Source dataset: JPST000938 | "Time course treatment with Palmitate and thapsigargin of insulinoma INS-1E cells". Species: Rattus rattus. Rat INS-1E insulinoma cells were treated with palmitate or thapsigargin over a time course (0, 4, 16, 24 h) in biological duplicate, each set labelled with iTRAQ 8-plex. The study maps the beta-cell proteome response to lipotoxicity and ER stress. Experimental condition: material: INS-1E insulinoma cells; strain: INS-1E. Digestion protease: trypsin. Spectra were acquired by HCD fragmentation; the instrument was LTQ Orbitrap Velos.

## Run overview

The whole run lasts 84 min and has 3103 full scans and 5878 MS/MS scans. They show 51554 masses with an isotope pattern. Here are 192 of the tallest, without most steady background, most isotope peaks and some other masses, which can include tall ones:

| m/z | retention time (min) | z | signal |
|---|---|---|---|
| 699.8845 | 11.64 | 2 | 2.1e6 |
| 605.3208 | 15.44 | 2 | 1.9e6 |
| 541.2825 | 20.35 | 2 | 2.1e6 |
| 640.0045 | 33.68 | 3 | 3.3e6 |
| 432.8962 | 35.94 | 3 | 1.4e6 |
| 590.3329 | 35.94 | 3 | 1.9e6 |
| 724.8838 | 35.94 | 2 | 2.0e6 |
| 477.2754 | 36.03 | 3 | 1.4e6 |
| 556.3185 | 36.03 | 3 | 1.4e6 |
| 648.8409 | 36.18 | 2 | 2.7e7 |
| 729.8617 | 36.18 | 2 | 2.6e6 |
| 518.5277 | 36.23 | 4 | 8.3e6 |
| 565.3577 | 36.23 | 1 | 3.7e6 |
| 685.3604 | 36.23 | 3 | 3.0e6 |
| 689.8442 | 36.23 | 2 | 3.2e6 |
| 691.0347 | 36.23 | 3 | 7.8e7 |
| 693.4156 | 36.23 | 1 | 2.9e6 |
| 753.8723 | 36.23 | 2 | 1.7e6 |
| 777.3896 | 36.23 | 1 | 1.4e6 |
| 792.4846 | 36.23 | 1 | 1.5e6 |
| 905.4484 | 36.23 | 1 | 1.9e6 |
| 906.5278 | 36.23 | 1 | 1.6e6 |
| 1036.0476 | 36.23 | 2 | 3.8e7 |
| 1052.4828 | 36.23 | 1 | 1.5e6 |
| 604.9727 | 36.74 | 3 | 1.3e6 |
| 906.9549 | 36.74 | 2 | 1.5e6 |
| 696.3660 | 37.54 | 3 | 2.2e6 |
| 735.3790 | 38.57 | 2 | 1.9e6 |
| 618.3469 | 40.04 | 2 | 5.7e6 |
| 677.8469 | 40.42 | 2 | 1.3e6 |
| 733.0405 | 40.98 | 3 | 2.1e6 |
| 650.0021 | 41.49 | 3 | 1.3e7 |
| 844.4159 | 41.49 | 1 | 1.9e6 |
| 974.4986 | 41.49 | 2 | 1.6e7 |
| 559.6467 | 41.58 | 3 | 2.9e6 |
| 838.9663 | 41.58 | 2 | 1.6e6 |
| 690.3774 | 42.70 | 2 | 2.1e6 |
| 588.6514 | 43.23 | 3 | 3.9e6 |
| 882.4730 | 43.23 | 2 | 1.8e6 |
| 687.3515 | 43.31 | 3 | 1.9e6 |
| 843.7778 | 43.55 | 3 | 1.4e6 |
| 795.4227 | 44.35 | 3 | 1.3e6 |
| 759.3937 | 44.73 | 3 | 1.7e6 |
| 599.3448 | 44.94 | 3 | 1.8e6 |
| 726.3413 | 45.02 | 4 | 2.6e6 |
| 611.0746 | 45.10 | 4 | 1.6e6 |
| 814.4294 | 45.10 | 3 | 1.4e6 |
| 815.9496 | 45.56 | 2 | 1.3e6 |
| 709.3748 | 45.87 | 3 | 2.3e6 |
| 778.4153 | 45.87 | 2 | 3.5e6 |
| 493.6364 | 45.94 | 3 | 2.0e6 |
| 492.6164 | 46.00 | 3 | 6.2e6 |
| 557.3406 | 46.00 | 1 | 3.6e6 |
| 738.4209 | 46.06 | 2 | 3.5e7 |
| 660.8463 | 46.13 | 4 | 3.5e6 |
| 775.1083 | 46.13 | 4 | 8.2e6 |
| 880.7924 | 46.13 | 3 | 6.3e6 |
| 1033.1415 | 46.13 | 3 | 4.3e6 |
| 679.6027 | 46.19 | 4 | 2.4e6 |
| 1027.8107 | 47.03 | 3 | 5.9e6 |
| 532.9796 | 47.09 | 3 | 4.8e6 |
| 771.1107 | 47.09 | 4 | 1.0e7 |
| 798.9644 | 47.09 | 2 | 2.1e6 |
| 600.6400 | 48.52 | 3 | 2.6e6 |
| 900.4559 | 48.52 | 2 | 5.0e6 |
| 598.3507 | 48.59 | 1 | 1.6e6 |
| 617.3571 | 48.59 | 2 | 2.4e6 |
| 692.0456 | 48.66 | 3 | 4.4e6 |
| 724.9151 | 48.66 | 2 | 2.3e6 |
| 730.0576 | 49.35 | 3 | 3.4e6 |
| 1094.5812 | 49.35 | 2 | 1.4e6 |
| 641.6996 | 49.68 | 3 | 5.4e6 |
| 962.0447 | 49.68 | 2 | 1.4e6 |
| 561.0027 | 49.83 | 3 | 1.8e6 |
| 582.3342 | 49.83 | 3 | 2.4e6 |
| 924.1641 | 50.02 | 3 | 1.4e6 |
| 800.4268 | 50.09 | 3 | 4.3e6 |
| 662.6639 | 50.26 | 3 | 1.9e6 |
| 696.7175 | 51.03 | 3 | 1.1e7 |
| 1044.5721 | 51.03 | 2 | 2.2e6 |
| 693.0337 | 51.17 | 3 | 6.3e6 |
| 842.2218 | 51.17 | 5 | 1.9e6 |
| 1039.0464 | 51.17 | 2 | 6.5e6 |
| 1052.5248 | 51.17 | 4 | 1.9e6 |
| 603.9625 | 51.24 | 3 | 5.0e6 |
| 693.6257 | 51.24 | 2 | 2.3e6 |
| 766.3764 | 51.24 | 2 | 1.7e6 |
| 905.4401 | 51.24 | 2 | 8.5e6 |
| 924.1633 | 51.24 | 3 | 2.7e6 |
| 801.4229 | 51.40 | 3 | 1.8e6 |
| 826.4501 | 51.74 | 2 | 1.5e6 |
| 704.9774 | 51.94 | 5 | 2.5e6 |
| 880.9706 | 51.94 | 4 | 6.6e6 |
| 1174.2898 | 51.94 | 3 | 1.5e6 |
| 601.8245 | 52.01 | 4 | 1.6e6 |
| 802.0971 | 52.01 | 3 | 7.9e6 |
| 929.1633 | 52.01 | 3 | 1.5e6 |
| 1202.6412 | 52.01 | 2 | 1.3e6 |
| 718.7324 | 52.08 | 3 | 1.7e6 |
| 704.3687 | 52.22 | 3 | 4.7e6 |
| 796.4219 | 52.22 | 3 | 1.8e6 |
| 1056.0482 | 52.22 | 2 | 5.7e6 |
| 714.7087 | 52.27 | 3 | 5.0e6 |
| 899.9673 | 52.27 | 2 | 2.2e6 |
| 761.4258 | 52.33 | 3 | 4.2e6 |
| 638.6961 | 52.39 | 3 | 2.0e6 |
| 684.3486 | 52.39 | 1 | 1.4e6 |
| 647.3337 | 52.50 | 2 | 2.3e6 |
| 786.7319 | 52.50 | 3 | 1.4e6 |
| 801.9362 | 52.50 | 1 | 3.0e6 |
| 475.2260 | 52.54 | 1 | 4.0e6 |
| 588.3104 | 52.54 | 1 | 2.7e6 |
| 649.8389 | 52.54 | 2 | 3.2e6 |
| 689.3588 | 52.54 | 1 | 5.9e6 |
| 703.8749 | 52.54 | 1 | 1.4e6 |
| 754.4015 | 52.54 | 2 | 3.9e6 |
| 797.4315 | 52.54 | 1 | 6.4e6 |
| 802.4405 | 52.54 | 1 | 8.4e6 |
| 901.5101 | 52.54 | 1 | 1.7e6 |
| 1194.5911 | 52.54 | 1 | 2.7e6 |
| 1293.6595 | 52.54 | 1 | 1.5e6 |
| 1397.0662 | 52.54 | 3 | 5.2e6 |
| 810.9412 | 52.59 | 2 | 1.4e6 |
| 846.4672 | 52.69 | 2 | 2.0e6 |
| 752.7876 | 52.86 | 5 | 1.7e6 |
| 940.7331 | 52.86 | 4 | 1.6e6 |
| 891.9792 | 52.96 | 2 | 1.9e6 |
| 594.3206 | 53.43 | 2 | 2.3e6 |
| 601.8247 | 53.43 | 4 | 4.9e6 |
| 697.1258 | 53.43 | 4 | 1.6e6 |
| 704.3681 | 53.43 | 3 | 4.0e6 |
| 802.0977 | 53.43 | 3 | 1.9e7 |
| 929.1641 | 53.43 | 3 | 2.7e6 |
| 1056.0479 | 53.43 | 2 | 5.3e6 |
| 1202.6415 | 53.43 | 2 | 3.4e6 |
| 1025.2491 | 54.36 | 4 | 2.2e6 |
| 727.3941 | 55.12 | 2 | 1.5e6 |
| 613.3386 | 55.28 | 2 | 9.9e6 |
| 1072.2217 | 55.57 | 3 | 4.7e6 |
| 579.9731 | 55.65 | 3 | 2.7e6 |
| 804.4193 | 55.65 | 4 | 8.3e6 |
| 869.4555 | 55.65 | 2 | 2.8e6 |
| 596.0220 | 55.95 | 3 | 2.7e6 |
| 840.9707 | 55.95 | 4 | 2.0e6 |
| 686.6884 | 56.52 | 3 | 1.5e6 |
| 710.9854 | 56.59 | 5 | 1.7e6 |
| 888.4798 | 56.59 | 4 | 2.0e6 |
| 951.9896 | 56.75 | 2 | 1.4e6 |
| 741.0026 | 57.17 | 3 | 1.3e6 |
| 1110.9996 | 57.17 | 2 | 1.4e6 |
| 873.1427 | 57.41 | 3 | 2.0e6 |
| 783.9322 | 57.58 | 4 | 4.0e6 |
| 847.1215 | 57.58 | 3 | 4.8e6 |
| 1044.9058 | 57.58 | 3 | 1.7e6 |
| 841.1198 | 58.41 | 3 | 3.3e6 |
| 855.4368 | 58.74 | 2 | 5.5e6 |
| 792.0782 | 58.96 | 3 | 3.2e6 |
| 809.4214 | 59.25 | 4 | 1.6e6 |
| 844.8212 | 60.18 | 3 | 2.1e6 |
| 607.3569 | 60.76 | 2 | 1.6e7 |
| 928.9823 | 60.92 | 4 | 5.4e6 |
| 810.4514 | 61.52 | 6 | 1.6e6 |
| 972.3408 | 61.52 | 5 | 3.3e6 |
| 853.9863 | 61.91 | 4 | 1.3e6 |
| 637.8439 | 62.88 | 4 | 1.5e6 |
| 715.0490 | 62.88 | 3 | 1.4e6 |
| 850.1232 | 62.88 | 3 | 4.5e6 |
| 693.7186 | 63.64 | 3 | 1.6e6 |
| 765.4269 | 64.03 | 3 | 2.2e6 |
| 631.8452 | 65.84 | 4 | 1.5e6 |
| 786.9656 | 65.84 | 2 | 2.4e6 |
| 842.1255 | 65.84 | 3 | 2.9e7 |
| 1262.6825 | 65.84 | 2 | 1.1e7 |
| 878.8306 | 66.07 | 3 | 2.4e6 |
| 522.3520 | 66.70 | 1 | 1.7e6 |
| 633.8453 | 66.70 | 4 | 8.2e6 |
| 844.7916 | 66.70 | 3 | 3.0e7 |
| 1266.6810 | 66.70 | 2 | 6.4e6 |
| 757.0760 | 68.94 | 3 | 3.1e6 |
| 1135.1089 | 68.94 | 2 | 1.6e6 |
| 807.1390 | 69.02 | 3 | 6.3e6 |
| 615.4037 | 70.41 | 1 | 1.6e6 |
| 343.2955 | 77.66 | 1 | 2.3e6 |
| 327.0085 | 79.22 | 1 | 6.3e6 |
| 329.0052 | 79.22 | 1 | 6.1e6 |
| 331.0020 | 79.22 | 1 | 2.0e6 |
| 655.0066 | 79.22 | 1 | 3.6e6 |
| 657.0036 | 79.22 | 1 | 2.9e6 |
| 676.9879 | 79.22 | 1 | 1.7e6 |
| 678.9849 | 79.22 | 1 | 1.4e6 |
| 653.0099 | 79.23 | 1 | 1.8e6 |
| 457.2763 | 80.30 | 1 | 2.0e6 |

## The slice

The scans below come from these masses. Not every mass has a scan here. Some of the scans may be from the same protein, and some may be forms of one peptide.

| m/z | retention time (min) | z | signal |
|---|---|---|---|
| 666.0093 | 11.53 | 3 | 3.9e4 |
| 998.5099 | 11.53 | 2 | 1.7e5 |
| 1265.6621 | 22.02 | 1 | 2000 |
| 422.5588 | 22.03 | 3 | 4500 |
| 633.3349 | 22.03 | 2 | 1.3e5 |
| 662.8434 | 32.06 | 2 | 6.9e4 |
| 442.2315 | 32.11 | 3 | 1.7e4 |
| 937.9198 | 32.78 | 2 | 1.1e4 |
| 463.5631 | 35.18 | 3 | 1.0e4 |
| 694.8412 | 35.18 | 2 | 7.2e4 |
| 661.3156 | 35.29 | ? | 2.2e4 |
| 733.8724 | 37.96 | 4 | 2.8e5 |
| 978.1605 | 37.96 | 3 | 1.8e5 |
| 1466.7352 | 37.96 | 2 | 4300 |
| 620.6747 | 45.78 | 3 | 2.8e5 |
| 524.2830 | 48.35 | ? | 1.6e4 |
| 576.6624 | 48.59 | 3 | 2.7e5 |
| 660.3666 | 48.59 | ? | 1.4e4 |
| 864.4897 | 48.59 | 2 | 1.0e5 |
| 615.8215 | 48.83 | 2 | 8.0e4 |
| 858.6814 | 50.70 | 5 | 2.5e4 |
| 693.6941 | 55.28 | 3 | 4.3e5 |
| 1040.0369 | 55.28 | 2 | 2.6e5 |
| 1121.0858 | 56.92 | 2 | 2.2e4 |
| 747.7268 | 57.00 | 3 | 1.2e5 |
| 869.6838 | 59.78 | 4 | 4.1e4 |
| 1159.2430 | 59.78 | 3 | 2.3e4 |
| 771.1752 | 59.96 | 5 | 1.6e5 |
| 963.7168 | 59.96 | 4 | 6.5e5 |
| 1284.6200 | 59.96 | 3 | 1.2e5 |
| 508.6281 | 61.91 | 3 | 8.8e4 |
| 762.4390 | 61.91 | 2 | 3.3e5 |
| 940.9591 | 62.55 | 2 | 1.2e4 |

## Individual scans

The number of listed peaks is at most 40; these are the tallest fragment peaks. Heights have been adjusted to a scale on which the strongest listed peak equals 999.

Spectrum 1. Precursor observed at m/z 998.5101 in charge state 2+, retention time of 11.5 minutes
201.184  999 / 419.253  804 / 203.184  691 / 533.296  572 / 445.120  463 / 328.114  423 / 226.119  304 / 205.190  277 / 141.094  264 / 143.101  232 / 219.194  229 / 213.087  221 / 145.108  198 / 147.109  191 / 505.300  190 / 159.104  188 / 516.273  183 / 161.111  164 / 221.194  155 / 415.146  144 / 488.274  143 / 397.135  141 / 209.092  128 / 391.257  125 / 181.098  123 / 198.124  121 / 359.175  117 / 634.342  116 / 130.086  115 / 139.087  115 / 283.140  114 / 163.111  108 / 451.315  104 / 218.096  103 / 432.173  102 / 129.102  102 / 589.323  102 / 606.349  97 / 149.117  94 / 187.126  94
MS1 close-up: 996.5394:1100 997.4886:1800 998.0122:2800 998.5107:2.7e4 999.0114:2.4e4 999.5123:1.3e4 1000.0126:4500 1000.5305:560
Fragment annotation:
283.140,int. PQG
328.114,int. PDD
391.257,a1
415.146,int. PDDS
419.253,b1
451.315,y1
505.300,a2
516.273,b2-NH3
533.296,b2
606.349,a3
634.342,b3
First choice: [iTRAQ8plex]-NNTPDDSQPQGSK[iTRAQ8plex], highly likely, 90%
From: GPRIN family member 3 (Gprin3, A0ABK0LZG4, Rattus norvegicus)

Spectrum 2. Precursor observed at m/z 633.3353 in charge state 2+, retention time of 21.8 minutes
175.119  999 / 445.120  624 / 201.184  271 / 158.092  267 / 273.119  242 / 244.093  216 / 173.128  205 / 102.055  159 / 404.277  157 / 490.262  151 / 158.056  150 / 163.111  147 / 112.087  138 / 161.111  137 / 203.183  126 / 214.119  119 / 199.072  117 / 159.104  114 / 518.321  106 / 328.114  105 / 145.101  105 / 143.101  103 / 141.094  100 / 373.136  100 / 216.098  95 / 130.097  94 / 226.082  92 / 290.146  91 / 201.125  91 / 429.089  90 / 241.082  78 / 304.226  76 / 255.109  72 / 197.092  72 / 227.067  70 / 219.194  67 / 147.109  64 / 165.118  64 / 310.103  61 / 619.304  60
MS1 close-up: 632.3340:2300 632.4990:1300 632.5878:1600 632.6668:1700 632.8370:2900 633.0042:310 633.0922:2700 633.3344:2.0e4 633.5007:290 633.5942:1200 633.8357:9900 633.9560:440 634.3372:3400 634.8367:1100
Fragment annotation:
102.055,imm(E)
112.087,imm(R-NH3)
158.092,y1-NH3
175.119,y1
273.119,y2-NH3
290.146,y2
373.136,int. NEE
404.277,b1
490.262,y4
518.321,b2
619.304,y5
First choice: [iTRAQ8plex]-VNEESLDR, almost certain, 99%
From: Abraxas 2, BRISC complex subunit (Abraxas2, D4A415, Rattus norvegicus)

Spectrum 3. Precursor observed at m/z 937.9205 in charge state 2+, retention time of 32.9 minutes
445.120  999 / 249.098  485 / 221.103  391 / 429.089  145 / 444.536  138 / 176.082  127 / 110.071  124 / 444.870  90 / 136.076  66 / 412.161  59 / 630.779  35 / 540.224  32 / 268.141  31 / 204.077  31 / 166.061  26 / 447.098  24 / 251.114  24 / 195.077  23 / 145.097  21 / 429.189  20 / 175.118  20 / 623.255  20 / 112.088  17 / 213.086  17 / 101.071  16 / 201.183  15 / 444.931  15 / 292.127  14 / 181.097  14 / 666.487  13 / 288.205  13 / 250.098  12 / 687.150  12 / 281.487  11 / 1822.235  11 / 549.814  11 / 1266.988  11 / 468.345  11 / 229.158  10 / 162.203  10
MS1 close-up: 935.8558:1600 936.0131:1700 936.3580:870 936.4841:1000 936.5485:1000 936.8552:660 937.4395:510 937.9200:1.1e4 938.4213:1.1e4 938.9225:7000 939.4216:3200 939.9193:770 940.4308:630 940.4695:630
Fragment annotation: nothing assigned
First choice: unknown

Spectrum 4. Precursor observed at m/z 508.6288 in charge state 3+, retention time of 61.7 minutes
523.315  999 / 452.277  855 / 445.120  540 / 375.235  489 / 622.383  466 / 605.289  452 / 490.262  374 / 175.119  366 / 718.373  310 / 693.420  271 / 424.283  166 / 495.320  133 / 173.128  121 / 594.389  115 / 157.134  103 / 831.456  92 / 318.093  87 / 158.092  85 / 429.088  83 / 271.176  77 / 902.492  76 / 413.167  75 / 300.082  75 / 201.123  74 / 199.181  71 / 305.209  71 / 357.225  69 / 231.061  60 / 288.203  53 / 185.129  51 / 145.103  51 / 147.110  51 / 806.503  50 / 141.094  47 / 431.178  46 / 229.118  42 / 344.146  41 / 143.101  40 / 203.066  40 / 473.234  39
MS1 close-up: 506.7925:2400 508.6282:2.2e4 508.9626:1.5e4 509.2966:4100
Fragment annotation:
157.134,int. AL-CO
158.092,y1-NH3
173.128,int. SI-CO
175.119,y1
185.129,int. AL
201.123,int. SI
203.066,int. DS
229.118,int. LD
231.061,int. DD
271.176,y2-NH3
288.203,y2
300.082,int. DDS-H2O
305.209,whole tag
318.093,int. DDS
344.146,int. LDD
357.225,y3-H2O
375.235,y3
424.283,a1
431.178,int. LDDS
452.277,b1
473.234,y4-NH3
490.262,y4
495.320,a2
523.315,b2
594.389,a3
605.289,y5
622.383,b3
693.420,b4
718.373,y6
806.503,b5
831.456,y7
902.492,y8
First choice: [iTRAQ8plex]-FAVALLDDSIR, almost certain, 99%
From: Aladin WD repeat nucleoporin (Aaas, A0ABK0LBY3, Rattus norvegicus)

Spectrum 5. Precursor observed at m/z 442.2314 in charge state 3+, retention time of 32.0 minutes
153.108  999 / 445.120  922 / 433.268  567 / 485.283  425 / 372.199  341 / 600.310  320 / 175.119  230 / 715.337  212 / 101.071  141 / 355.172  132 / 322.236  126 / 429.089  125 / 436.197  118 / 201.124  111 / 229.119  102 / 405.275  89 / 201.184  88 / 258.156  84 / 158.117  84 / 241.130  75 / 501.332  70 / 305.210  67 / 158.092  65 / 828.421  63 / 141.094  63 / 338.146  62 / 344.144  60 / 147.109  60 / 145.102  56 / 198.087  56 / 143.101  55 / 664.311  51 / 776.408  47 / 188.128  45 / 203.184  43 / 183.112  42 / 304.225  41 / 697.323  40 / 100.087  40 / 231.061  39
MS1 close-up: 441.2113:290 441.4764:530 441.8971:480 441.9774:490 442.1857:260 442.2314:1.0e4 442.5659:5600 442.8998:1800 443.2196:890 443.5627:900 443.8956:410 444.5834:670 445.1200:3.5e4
Fragment annotation:
101.071,imm(Q)
158.092,y1-NH3
175.119,y1
258.156,y2-CH4SO
305.210,whole tag
372.199,y3-CH4SO
405.275,a1
433.268,b1
436.197,y3
485.283,y4-CH4SO
600.310,y5-CH4SO
664.311,y5
715.337,y6-CH4SO
776.408,b4
828.421,y7-CH4SO
First choice: [iTRAQ8plex]-QLDDLNM[Oxidation]R, almost certain, 99%
From: Utrophin (Utrn, G3V7L1, Rattus norvegicus)

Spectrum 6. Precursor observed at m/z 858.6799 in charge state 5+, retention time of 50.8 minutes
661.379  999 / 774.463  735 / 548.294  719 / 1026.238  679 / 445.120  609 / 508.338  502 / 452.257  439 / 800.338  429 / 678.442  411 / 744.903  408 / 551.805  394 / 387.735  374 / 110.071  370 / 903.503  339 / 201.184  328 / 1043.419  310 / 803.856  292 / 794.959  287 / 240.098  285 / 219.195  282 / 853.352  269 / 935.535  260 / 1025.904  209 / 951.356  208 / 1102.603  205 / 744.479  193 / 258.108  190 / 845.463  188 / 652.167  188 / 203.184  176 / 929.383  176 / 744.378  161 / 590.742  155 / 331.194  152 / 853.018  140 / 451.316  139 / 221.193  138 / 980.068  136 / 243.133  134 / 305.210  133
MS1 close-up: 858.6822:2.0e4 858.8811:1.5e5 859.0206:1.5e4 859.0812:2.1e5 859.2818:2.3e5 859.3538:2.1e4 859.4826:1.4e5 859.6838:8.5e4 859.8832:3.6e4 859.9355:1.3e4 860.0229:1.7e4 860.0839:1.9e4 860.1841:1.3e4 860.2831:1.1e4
Fragment annotation:
305.210,whole tag
451.316,y1
508.338,y2
548.294,b3
661.379,b4
678.442,y4
774.463,b5
845.463,int. PEEGK[iTRAQ8plex]
903.503,b6
980.068,b13++
1102.603,b8
First choice: [iTRAQ8plex]-GADILEQALPVK[iTRAQ8plex]DPEEGK[iTRAQ8plex]PPGVEQSNGLGK[iTRAQ8plex], highly likely, 90%
From: RNA polymerase II subunit A C-terminal domain phosphatase (Ctdp1, A0A0G2K0J7, Rattus norvegicus)

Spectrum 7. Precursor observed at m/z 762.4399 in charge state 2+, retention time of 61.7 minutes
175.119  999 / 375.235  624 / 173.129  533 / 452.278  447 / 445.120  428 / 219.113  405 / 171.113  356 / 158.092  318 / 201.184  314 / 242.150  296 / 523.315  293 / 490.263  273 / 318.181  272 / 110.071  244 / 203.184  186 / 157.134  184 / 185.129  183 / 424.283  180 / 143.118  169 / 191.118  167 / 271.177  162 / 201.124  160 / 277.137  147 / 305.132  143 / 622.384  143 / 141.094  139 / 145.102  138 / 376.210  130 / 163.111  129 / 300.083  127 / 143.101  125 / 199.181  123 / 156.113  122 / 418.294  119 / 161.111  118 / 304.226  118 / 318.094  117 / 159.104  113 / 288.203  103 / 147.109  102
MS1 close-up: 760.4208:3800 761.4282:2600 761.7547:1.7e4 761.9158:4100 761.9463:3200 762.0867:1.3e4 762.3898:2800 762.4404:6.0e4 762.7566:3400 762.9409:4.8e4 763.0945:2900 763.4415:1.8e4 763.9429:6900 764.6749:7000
The same neutral mass as scan 4, in a different charge state and at about the same time. The peaks in common include that scan's b1, b2, b3, y1, y2, y3 and y4.
Fragment annotation:
158.092,y1-NH3
175.119,y1
242.150,int. AVA
271.177,y2-NH3
288.203,y2
300.083,int. DDS-H2O
318.094,int. DDS
375.235,y3
424.283,a1
452.278,b1
490.263,y4
523.315,b2
622.384,b3
First choice: [iTRAQ8plex]-FAVALLDDSIR, almost certain, 99%
From: Aladin WD repeat nucleoporin (Aaas, A0ABK0LBY3, Rattus norvegicus)

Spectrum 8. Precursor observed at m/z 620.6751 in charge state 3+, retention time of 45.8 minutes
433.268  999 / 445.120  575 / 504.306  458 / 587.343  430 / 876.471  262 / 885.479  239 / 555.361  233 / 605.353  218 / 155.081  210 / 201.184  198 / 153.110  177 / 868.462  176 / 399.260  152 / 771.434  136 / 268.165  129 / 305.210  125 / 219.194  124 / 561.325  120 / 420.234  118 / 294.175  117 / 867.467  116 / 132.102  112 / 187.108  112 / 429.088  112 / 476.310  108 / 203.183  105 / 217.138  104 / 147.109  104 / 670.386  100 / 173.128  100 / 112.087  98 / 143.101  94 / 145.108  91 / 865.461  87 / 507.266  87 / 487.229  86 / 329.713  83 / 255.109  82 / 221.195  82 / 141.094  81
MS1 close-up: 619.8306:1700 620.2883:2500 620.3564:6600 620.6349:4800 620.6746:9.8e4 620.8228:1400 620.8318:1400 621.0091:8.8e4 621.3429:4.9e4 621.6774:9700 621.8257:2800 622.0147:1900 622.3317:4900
Fragment annotation:
112.087,imm(R-NH3)
132.102,y1
155.081,int. PG
268.165,int. PGL
305.210,whole tag
399.260,y4
433.268,b1
476.310,a2
487.229,int. NTDR
504.306,b2
555.361,y5
587.343,b3-H2O
605.353,b3
670.386,y6
771.434,y7
867.467,y8-H2O
868.462,y8-NH3
876.471,b6
885.479,y8
First choice: [iTRAQ8plex]-QATVGDVNTDRPGLL, almost certain, 99%
From: Acyl-CoA-binding protein (Dbi, P11030, Rattus norvegicus)

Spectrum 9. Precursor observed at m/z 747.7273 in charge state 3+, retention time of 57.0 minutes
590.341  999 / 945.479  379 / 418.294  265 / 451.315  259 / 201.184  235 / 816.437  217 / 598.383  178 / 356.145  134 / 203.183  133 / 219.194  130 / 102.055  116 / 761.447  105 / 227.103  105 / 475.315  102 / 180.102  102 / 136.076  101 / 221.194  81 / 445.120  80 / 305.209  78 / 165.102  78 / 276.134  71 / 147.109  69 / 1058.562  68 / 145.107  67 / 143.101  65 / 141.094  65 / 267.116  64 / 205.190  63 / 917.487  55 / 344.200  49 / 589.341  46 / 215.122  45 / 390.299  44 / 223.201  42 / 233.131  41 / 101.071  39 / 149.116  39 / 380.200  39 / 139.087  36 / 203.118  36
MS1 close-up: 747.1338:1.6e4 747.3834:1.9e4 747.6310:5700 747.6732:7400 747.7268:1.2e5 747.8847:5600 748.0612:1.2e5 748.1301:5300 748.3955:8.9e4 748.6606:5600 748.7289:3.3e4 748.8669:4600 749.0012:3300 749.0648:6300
Fragment annotation:
101.071,imm(Q)
102.055,imm(E)
136.076,imm(Y)
227.103,int. PE
276.134,int. FQ
305.209,whole tag
356.145,int. PEE
390.299,a1
418.294,b1
451.315,y1
475.315,b2
590.341,b3
598.383,y2
761.447,y3
816.437,b5
917.487,a6
945.479,b6
1058.562,b7
First choice: [iTRAQ8plex]-LGDPEELM[Oxidation]FQYFK[iTRAQ8plex], almost certain, 99%
From: N-alpha-acetyltransferase 25, NatB auxiliary subunit (Naa25, Q6QI44, Rattus norvegicus)

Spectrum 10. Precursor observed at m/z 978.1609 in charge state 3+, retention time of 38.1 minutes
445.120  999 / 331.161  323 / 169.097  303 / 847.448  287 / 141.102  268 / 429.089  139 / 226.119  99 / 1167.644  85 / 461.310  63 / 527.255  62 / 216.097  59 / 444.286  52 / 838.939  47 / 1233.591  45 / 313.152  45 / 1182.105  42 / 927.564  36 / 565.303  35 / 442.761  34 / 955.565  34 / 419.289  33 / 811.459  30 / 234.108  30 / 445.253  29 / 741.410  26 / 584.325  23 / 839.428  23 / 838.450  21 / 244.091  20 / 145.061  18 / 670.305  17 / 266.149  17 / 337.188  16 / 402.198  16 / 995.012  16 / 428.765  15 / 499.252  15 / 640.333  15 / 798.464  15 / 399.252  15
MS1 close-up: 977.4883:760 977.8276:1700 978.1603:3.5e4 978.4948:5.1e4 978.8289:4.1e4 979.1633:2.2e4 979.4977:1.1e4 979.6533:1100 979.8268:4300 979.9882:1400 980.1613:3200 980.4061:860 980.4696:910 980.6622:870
Fragment annotation:
145.061,y2-H2O
216.097,y3-H2O
226.119,int. PGA
234.108,y3
266.149,int. PAP
313.152,y4-H2O
331.161,y4
337.188,int. PAAP
399.252,b5++
402.198,y5
442.761,b6++
461.310,b1
499.252,y6
527.255,int. PDSAR
584.325,b9++
741.410,b12++
838.450,b14-H2O++
838.939,b14-NH3++
839.428,b14-NH3++ isotope
847.448,b14++
927.564,a7
955.565,b7
995.012,b18-NH3++
1167.644,b9
1182.105,b21++
First choice: [iTRAQ8plex]-RPAAPSAPDSARPDPGASLEDAPAPAGS, highly likely, 90%
From: Transmembrane protein 259 (Tmem259, F1LPC5, Rattus norvegicus)

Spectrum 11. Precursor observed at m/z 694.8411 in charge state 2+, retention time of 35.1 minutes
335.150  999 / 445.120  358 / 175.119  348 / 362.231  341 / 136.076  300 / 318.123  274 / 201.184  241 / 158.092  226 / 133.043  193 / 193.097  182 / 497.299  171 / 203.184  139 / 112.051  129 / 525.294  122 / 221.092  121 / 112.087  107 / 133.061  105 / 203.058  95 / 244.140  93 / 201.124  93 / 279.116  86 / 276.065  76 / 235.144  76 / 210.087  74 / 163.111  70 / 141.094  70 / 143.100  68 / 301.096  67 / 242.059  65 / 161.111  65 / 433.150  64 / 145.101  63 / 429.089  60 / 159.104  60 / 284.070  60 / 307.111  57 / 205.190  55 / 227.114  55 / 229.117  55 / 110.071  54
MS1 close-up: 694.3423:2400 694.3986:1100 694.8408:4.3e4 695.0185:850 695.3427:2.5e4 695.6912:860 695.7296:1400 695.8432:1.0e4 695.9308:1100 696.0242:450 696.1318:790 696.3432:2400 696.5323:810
Fragment annotation:
112.087,imm(R-NH3)
133.043,imm(C(cam))
136.076,imm(Y)
158.092,y1-NH3
175.119,y1
201.124,int. DI-CO
229.117,int. DI
276.065,int. DC[Carbamidomethyl]
318.123,y2-NH3
335.150,y2
362.231,b1
433.150,y3-NH3
497.299,a2
525.294,b2
First choice: [iTRAQ8plex]-GYVSDIDC[Carbamidomethyl]R, almost certain, 99%
From: Glutamate--cysteine ligase catalytic subunit (Gclc, P19468, Rattus norvegicus)

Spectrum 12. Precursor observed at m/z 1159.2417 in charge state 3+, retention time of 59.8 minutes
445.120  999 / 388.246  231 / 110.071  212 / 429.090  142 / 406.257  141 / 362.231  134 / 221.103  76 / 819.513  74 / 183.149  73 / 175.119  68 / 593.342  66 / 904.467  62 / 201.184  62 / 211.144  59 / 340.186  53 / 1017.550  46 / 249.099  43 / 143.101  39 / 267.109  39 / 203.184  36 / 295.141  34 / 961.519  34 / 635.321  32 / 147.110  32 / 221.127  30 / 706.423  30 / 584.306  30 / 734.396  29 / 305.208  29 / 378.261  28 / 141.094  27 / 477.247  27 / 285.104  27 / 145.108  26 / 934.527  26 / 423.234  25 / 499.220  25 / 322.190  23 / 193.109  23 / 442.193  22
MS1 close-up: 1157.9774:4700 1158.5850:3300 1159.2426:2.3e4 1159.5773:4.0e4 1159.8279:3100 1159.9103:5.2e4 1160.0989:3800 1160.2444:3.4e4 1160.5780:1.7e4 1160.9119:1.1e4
Fragment annotation:
110.071,imm(H)
175.119,y1
305.208,whole tag
322.190,y2
340.186,int. PLE
378.261,a1
406.257,b1
423.234,y3
442.193,int. PSQE
477.247,int. PLEH
499.220,int. PSQEG
593.342,y5
706.423,y6
819.513,y7
904.467,b6
934.527,y8
1017.550,b7
First choice: [iTRAQ8plex]-TPSQEGLPLEHM[Oxidation]AGDQC[Carbamidomethyl]IQEDLLGLTFR, highly likely, 90%
From: tRNA (uracil-5-)-methyltransferase homolog A (Trmt2a, A6JSH8, Rattus norvegicus)

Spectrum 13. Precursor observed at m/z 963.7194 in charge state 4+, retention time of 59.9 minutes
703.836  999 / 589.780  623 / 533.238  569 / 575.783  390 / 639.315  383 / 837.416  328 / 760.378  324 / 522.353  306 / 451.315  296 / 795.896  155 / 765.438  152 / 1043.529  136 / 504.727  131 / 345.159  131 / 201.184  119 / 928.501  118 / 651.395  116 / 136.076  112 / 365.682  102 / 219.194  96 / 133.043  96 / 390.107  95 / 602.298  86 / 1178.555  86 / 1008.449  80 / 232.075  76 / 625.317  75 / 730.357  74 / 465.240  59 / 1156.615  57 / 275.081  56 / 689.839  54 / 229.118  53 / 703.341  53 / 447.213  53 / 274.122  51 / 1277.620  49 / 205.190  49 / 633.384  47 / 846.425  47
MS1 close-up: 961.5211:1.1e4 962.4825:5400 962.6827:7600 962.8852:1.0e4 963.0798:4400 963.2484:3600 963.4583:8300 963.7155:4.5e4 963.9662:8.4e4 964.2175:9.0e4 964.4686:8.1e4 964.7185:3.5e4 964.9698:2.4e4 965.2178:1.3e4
Fragment annotation:
133.043,imm(C(cam))
136.076,imm(Y)
229.118,int. VE
232.075,int. C[Carbamidomethyl]A
274.122,int. IC[Carbamidomethyl]
275.081,int. C[Carbamidomethyl]N
345.159,int. IC[Carbamidomethyl]A
365.682,b3++
390.107,int. C[Carbamidomethyl]ND
447.213,b4++
451.315,y1
465.240,b1
504.727,b5++
522.353,y2
533.238,b6++
589.780,b7++
602.298,b2
633.384,y3-H2O
639.315,b8++
651.395,y3
703.836,b9++
730.357,b3
760.378,b10++
765.438,y4
795.896,b11++
837.416,b12-H2O++
846.425,b12++
928.501,y5
1008.449,b5
1043.529,y6
1156.615,y7
1178.555,b7
1277.620,b8
First choice: [iTRAQ8plex]-C[Carbamidomethyl]HQYDGLVELATIC[Carbamidomethyl]ALC[Carbamidomethyl]NDSALDYNEAK[iTRAQ8plex], almost certain, 99%
From: Sarcoplasmic/endoplasmic reticulum calcium ATPase 2 (Atp2a2, P11507, Rattus norvegicus)

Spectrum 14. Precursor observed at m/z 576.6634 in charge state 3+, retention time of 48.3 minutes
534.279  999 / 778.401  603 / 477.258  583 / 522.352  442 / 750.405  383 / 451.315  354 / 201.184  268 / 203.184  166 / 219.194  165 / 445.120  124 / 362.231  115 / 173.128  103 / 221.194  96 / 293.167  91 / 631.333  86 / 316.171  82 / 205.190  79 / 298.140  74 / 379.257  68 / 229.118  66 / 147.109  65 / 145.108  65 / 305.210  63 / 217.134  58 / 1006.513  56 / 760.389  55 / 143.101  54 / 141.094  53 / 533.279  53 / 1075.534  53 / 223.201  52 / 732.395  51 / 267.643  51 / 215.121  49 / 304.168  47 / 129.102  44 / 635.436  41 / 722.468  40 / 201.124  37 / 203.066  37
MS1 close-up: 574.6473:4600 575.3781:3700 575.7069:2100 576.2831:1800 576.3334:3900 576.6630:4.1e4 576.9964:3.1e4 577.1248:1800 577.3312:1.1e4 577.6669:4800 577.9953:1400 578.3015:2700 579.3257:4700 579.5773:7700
Fragment annotation:
173.128,int. SL-CO
201.124,int. SL
203.066,int. DS
229.118,int. ID
305.210,whole tag
362.231,b1
451.315,y1
477.258,b2
522.352,y2
534.279,b3
631.333,b4
635.436,y3
722.468,y4
750.405,a5
760.389,b5-H2O
778.401,b5
1006.513,b7
1075.534,b8-H2O
First choice: [iTRAQ8plex]-GDGPFIDSLAK[iTRAQ8plex], almost certain, 99%
From: Arpin (Arpin, A6JC74, Rattus norvegicus)

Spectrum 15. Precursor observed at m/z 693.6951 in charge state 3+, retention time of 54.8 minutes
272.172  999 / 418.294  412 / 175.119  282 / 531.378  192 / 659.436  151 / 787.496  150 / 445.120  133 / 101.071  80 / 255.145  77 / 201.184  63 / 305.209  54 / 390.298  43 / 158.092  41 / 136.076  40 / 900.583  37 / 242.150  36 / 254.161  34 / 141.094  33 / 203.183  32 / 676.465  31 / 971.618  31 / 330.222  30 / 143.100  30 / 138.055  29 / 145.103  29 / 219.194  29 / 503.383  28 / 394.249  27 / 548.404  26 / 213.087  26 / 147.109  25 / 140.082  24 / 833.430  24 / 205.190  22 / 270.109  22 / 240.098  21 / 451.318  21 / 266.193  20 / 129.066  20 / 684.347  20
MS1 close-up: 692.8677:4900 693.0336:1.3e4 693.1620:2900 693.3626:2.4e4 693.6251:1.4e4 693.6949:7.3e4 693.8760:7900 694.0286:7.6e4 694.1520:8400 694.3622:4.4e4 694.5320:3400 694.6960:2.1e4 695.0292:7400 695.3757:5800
Fragment annotation:
101.071,imm(Q)
158.092,y1-NH3
175.119,y1
213.087,int. DP
242.150,int. LQ
254.161,y2-H2O
255.145,y2-NH3
270.109,int. GDP
272.172,y2
305.209,whole tag
390.298,a1
418.294,b1
503.383,a2
531.378,b2
659.436,b3
787.496,b4
900.583,b5
971.618,b6
First choice: [iTRAQ8plex]-LLQQLAM[Oxidation]TGTEEGDPR, almost certain, 99%
From: GTPase activating protein and VPS9 domains 1 (Gapvd1, A0A8I5Y674, Rattus norvegicus)

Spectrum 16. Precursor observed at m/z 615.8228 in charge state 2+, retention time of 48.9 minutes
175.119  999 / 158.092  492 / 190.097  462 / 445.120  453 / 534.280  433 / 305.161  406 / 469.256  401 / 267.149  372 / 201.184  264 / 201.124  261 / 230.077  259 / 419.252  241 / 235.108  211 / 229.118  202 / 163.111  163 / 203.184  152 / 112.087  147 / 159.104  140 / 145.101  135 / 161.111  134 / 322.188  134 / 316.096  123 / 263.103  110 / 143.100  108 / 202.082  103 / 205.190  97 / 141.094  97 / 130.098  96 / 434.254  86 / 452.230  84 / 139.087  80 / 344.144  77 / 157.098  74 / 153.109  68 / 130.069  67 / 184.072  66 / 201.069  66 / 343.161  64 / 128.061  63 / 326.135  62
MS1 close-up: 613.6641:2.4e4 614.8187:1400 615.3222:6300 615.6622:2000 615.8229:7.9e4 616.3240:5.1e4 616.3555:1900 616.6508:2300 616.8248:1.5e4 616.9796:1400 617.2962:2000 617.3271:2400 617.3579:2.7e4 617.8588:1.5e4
Fragment annotation:
112.087,imm(R-NH3)
158.092,y1-NH3
175.119,y1
305.161,y2-NH3
322.188,y2
344.144,int. DID
419.252,b1
452.230,y3-NH3
469.256,y3
534.280,b2
First choice: [iTRAQ8plex]-NDIDFFR, almost certain, 99%
From: B-TFIID TATA-box binding protein associated factor 1 (Btaf1, F1LW16, Rattus norvegicus)

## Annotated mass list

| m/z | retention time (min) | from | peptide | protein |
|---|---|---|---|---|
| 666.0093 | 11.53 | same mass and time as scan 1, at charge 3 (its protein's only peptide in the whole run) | [iTRAQ8plex]-NNTPDDSQPQGSK[iTRAQ8plex] | Gprin3 (rests on one peptide) |
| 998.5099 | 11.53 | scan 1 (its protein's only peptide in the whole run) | [iTRAQ8plex]-NNTPDDSQPQGSK[iTRAQ8plex] | Gprin3 (rests on one peptide) |
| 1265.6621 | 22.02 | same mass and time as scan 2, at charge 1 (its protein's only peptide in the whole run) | [iTRAQ8plex]-VNEESLDR | Abraxas2 (rests on one peptide) |
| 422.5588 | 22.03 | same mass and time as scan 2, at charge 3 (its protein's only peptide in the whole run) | [iTRAQ8plex]-VNEESLDR | Abraxas2 (rests on one peptide) |
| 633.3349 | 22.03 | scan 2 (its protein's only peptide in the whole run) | [iTRAQ8plex]-VNEESLDR | Abraxas2 (rests on one peptide) |
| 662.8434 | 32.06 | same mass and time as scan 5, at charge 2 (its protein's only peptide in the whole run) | [iTRAQ8plex]-QLDDLNM[Oxidation]R | Utrn (rests on one peptide) |
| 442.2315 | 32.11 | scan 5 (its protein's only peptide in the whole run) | [iTRAQ8plex]-QLDDLNM[Oxidation]R | Utrn (rests on one peptide) |
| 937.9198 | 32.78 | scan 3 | unassigned | - |
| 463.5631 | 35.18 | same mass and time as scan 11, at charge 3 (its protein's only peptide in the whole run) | [iTRAQ8plex]-GYVSDIDC[Carbamidomethyl]R | Gclc (rests on one peptide) |
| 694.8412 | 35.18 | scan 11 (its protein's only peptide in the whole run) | [iTRAQ8plex]-GYVSDIDC[Carbamidomethyl]R | Gclc (rests on one peptide) |
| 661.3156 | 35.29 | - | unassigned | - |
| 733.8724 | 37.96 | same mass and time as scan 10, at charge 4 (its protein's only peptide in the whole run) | [iTRAQ8plex]-RPAAPSAPDSARPDPGASLEDAPAPAGS | Tmem259 (rests on one peptide) |
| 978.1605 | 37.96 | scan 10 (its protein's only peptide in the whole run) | [iTRAQ8plex]-RPAAPSAPDSARPDPGASLEDAPAPAGS | Tmem259 (rests on one peptide) |
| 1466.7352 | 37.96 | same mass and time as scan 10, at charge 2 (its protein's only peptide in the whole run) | [iTRAQ8plex]-RPAAPSAPDSARPDPGASLEDAPAPAGS | Tmem259 (rests on one peptide) |
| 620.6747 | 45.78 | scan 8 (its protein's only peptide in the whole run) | [iTRAQ8plex]-QATVGDVNTDRPGLL | Dbi (rests on one peptide) |
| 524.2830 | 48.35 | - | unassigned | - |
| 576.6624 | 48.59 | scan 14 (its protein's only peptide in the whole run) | [iTRAQ8plex]-GDGPFIDSLAK[iTRAQ8plex] | Arpin (rests on one peptide) |
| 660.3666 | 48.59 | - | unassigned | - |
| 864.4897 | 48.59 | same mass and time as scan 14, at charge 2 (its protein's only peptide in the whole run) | [iTRAQ8plex]-GDGPFIDSLAK[iTRAQ8plex] | Arpin (rests on one peptide) |
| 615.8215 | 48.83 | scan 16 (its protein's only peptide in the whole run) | [iTRAQ8plex]-NDIDFFR | Btaf1 (rests on one peptide) |
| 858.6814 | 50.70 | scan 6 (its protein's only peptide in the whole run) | [iTRAQ8plex]-GADILEQALPVK[iTRAQ8plex]DPEEGK[iTRAQ8plex]PPGVEQSNGLGK[iTRAQ8plex] | Ctdp1 (rests on one peptide) |
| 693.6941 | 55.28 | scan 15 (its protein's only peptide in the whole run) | [iTRAQ8plex]-LLQQLAM[Oxidation]TGTEEGDPR | Gapvd1 (rests on one peptide) |
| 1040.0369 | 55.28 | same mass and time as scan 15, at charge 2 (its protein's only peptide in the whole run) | [iTRAQ8plex]-LLQQLAM[Oxidation]TGTEEGDPR | Gapvd1 (rests on one peptide) |
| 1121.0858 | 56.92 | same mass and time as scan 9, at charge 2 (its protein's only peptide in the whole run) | [iTRAQ8plex]-LGDPEELM[Oxidation]FQYFK[iTRAQ8plex] | Naa25 (rests on one peptide) |
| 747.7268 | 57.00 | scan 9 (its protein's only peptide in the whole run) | [iTRAQ8plex]-LGDPEELM[Oxidation]FQYFK[iTRAQ8plex] | Naa25 (rests on one peptide) |
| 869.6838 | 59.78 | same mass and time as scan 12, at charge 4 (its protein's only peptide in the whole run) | [iTRAQ8plex]-TPSQEGLPLEHM[Oxidation]AGDQC[Carbamidomethyl]IQEDLLGLTFR | Trmt2a (rests on one peptide) |
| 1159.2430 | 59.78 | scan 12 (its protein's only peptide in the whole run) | [iTRAQ8plex]-TPSQEGLPLEHM[Oxidation]AGDQC[Carbamidomethyl]IQEDLLGLTFR | Trmt2a (rests on one peptide) |
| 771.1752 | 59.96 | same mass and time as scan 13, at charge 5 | [iTRAQ8plex]-C[Carbamidomethyl]HQYDGLVELATIC[Carbamidomethyl]ALC[Carbamidomethyl]NDSALDYNEAK[iTRAQ8plex] | Atp2a2 |
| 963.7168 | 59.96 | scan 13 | [iTRAQ8plex]-C[Carbamidomethyl]HQYDGLVELATIC[Carbamidomethyl]ALC[Carbamidomethyl]NDSALDYNEAK[iTRAQ8plex] | Atp2a2 |
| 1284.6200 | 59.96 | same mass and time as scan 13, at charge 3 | [iTRAQ8plex]-C[Carbamidomethyl]HQYDGLVELATIC[Carbamidomethyl]ALC[Carbamidomethyl]NDSALDYNEAK[iTRAQ8plex] | Atp2a2 |
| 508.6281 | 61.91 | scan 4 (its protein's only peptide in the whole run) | [iTRAQ8plex]-FAVALLDDSIR | Aaas (rests on one peptide) |
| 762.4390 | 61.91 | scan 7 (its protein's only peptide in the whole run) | [iTRAQ8plex]-FAVALLDDSIR | Aaas (rests on one peptide) |
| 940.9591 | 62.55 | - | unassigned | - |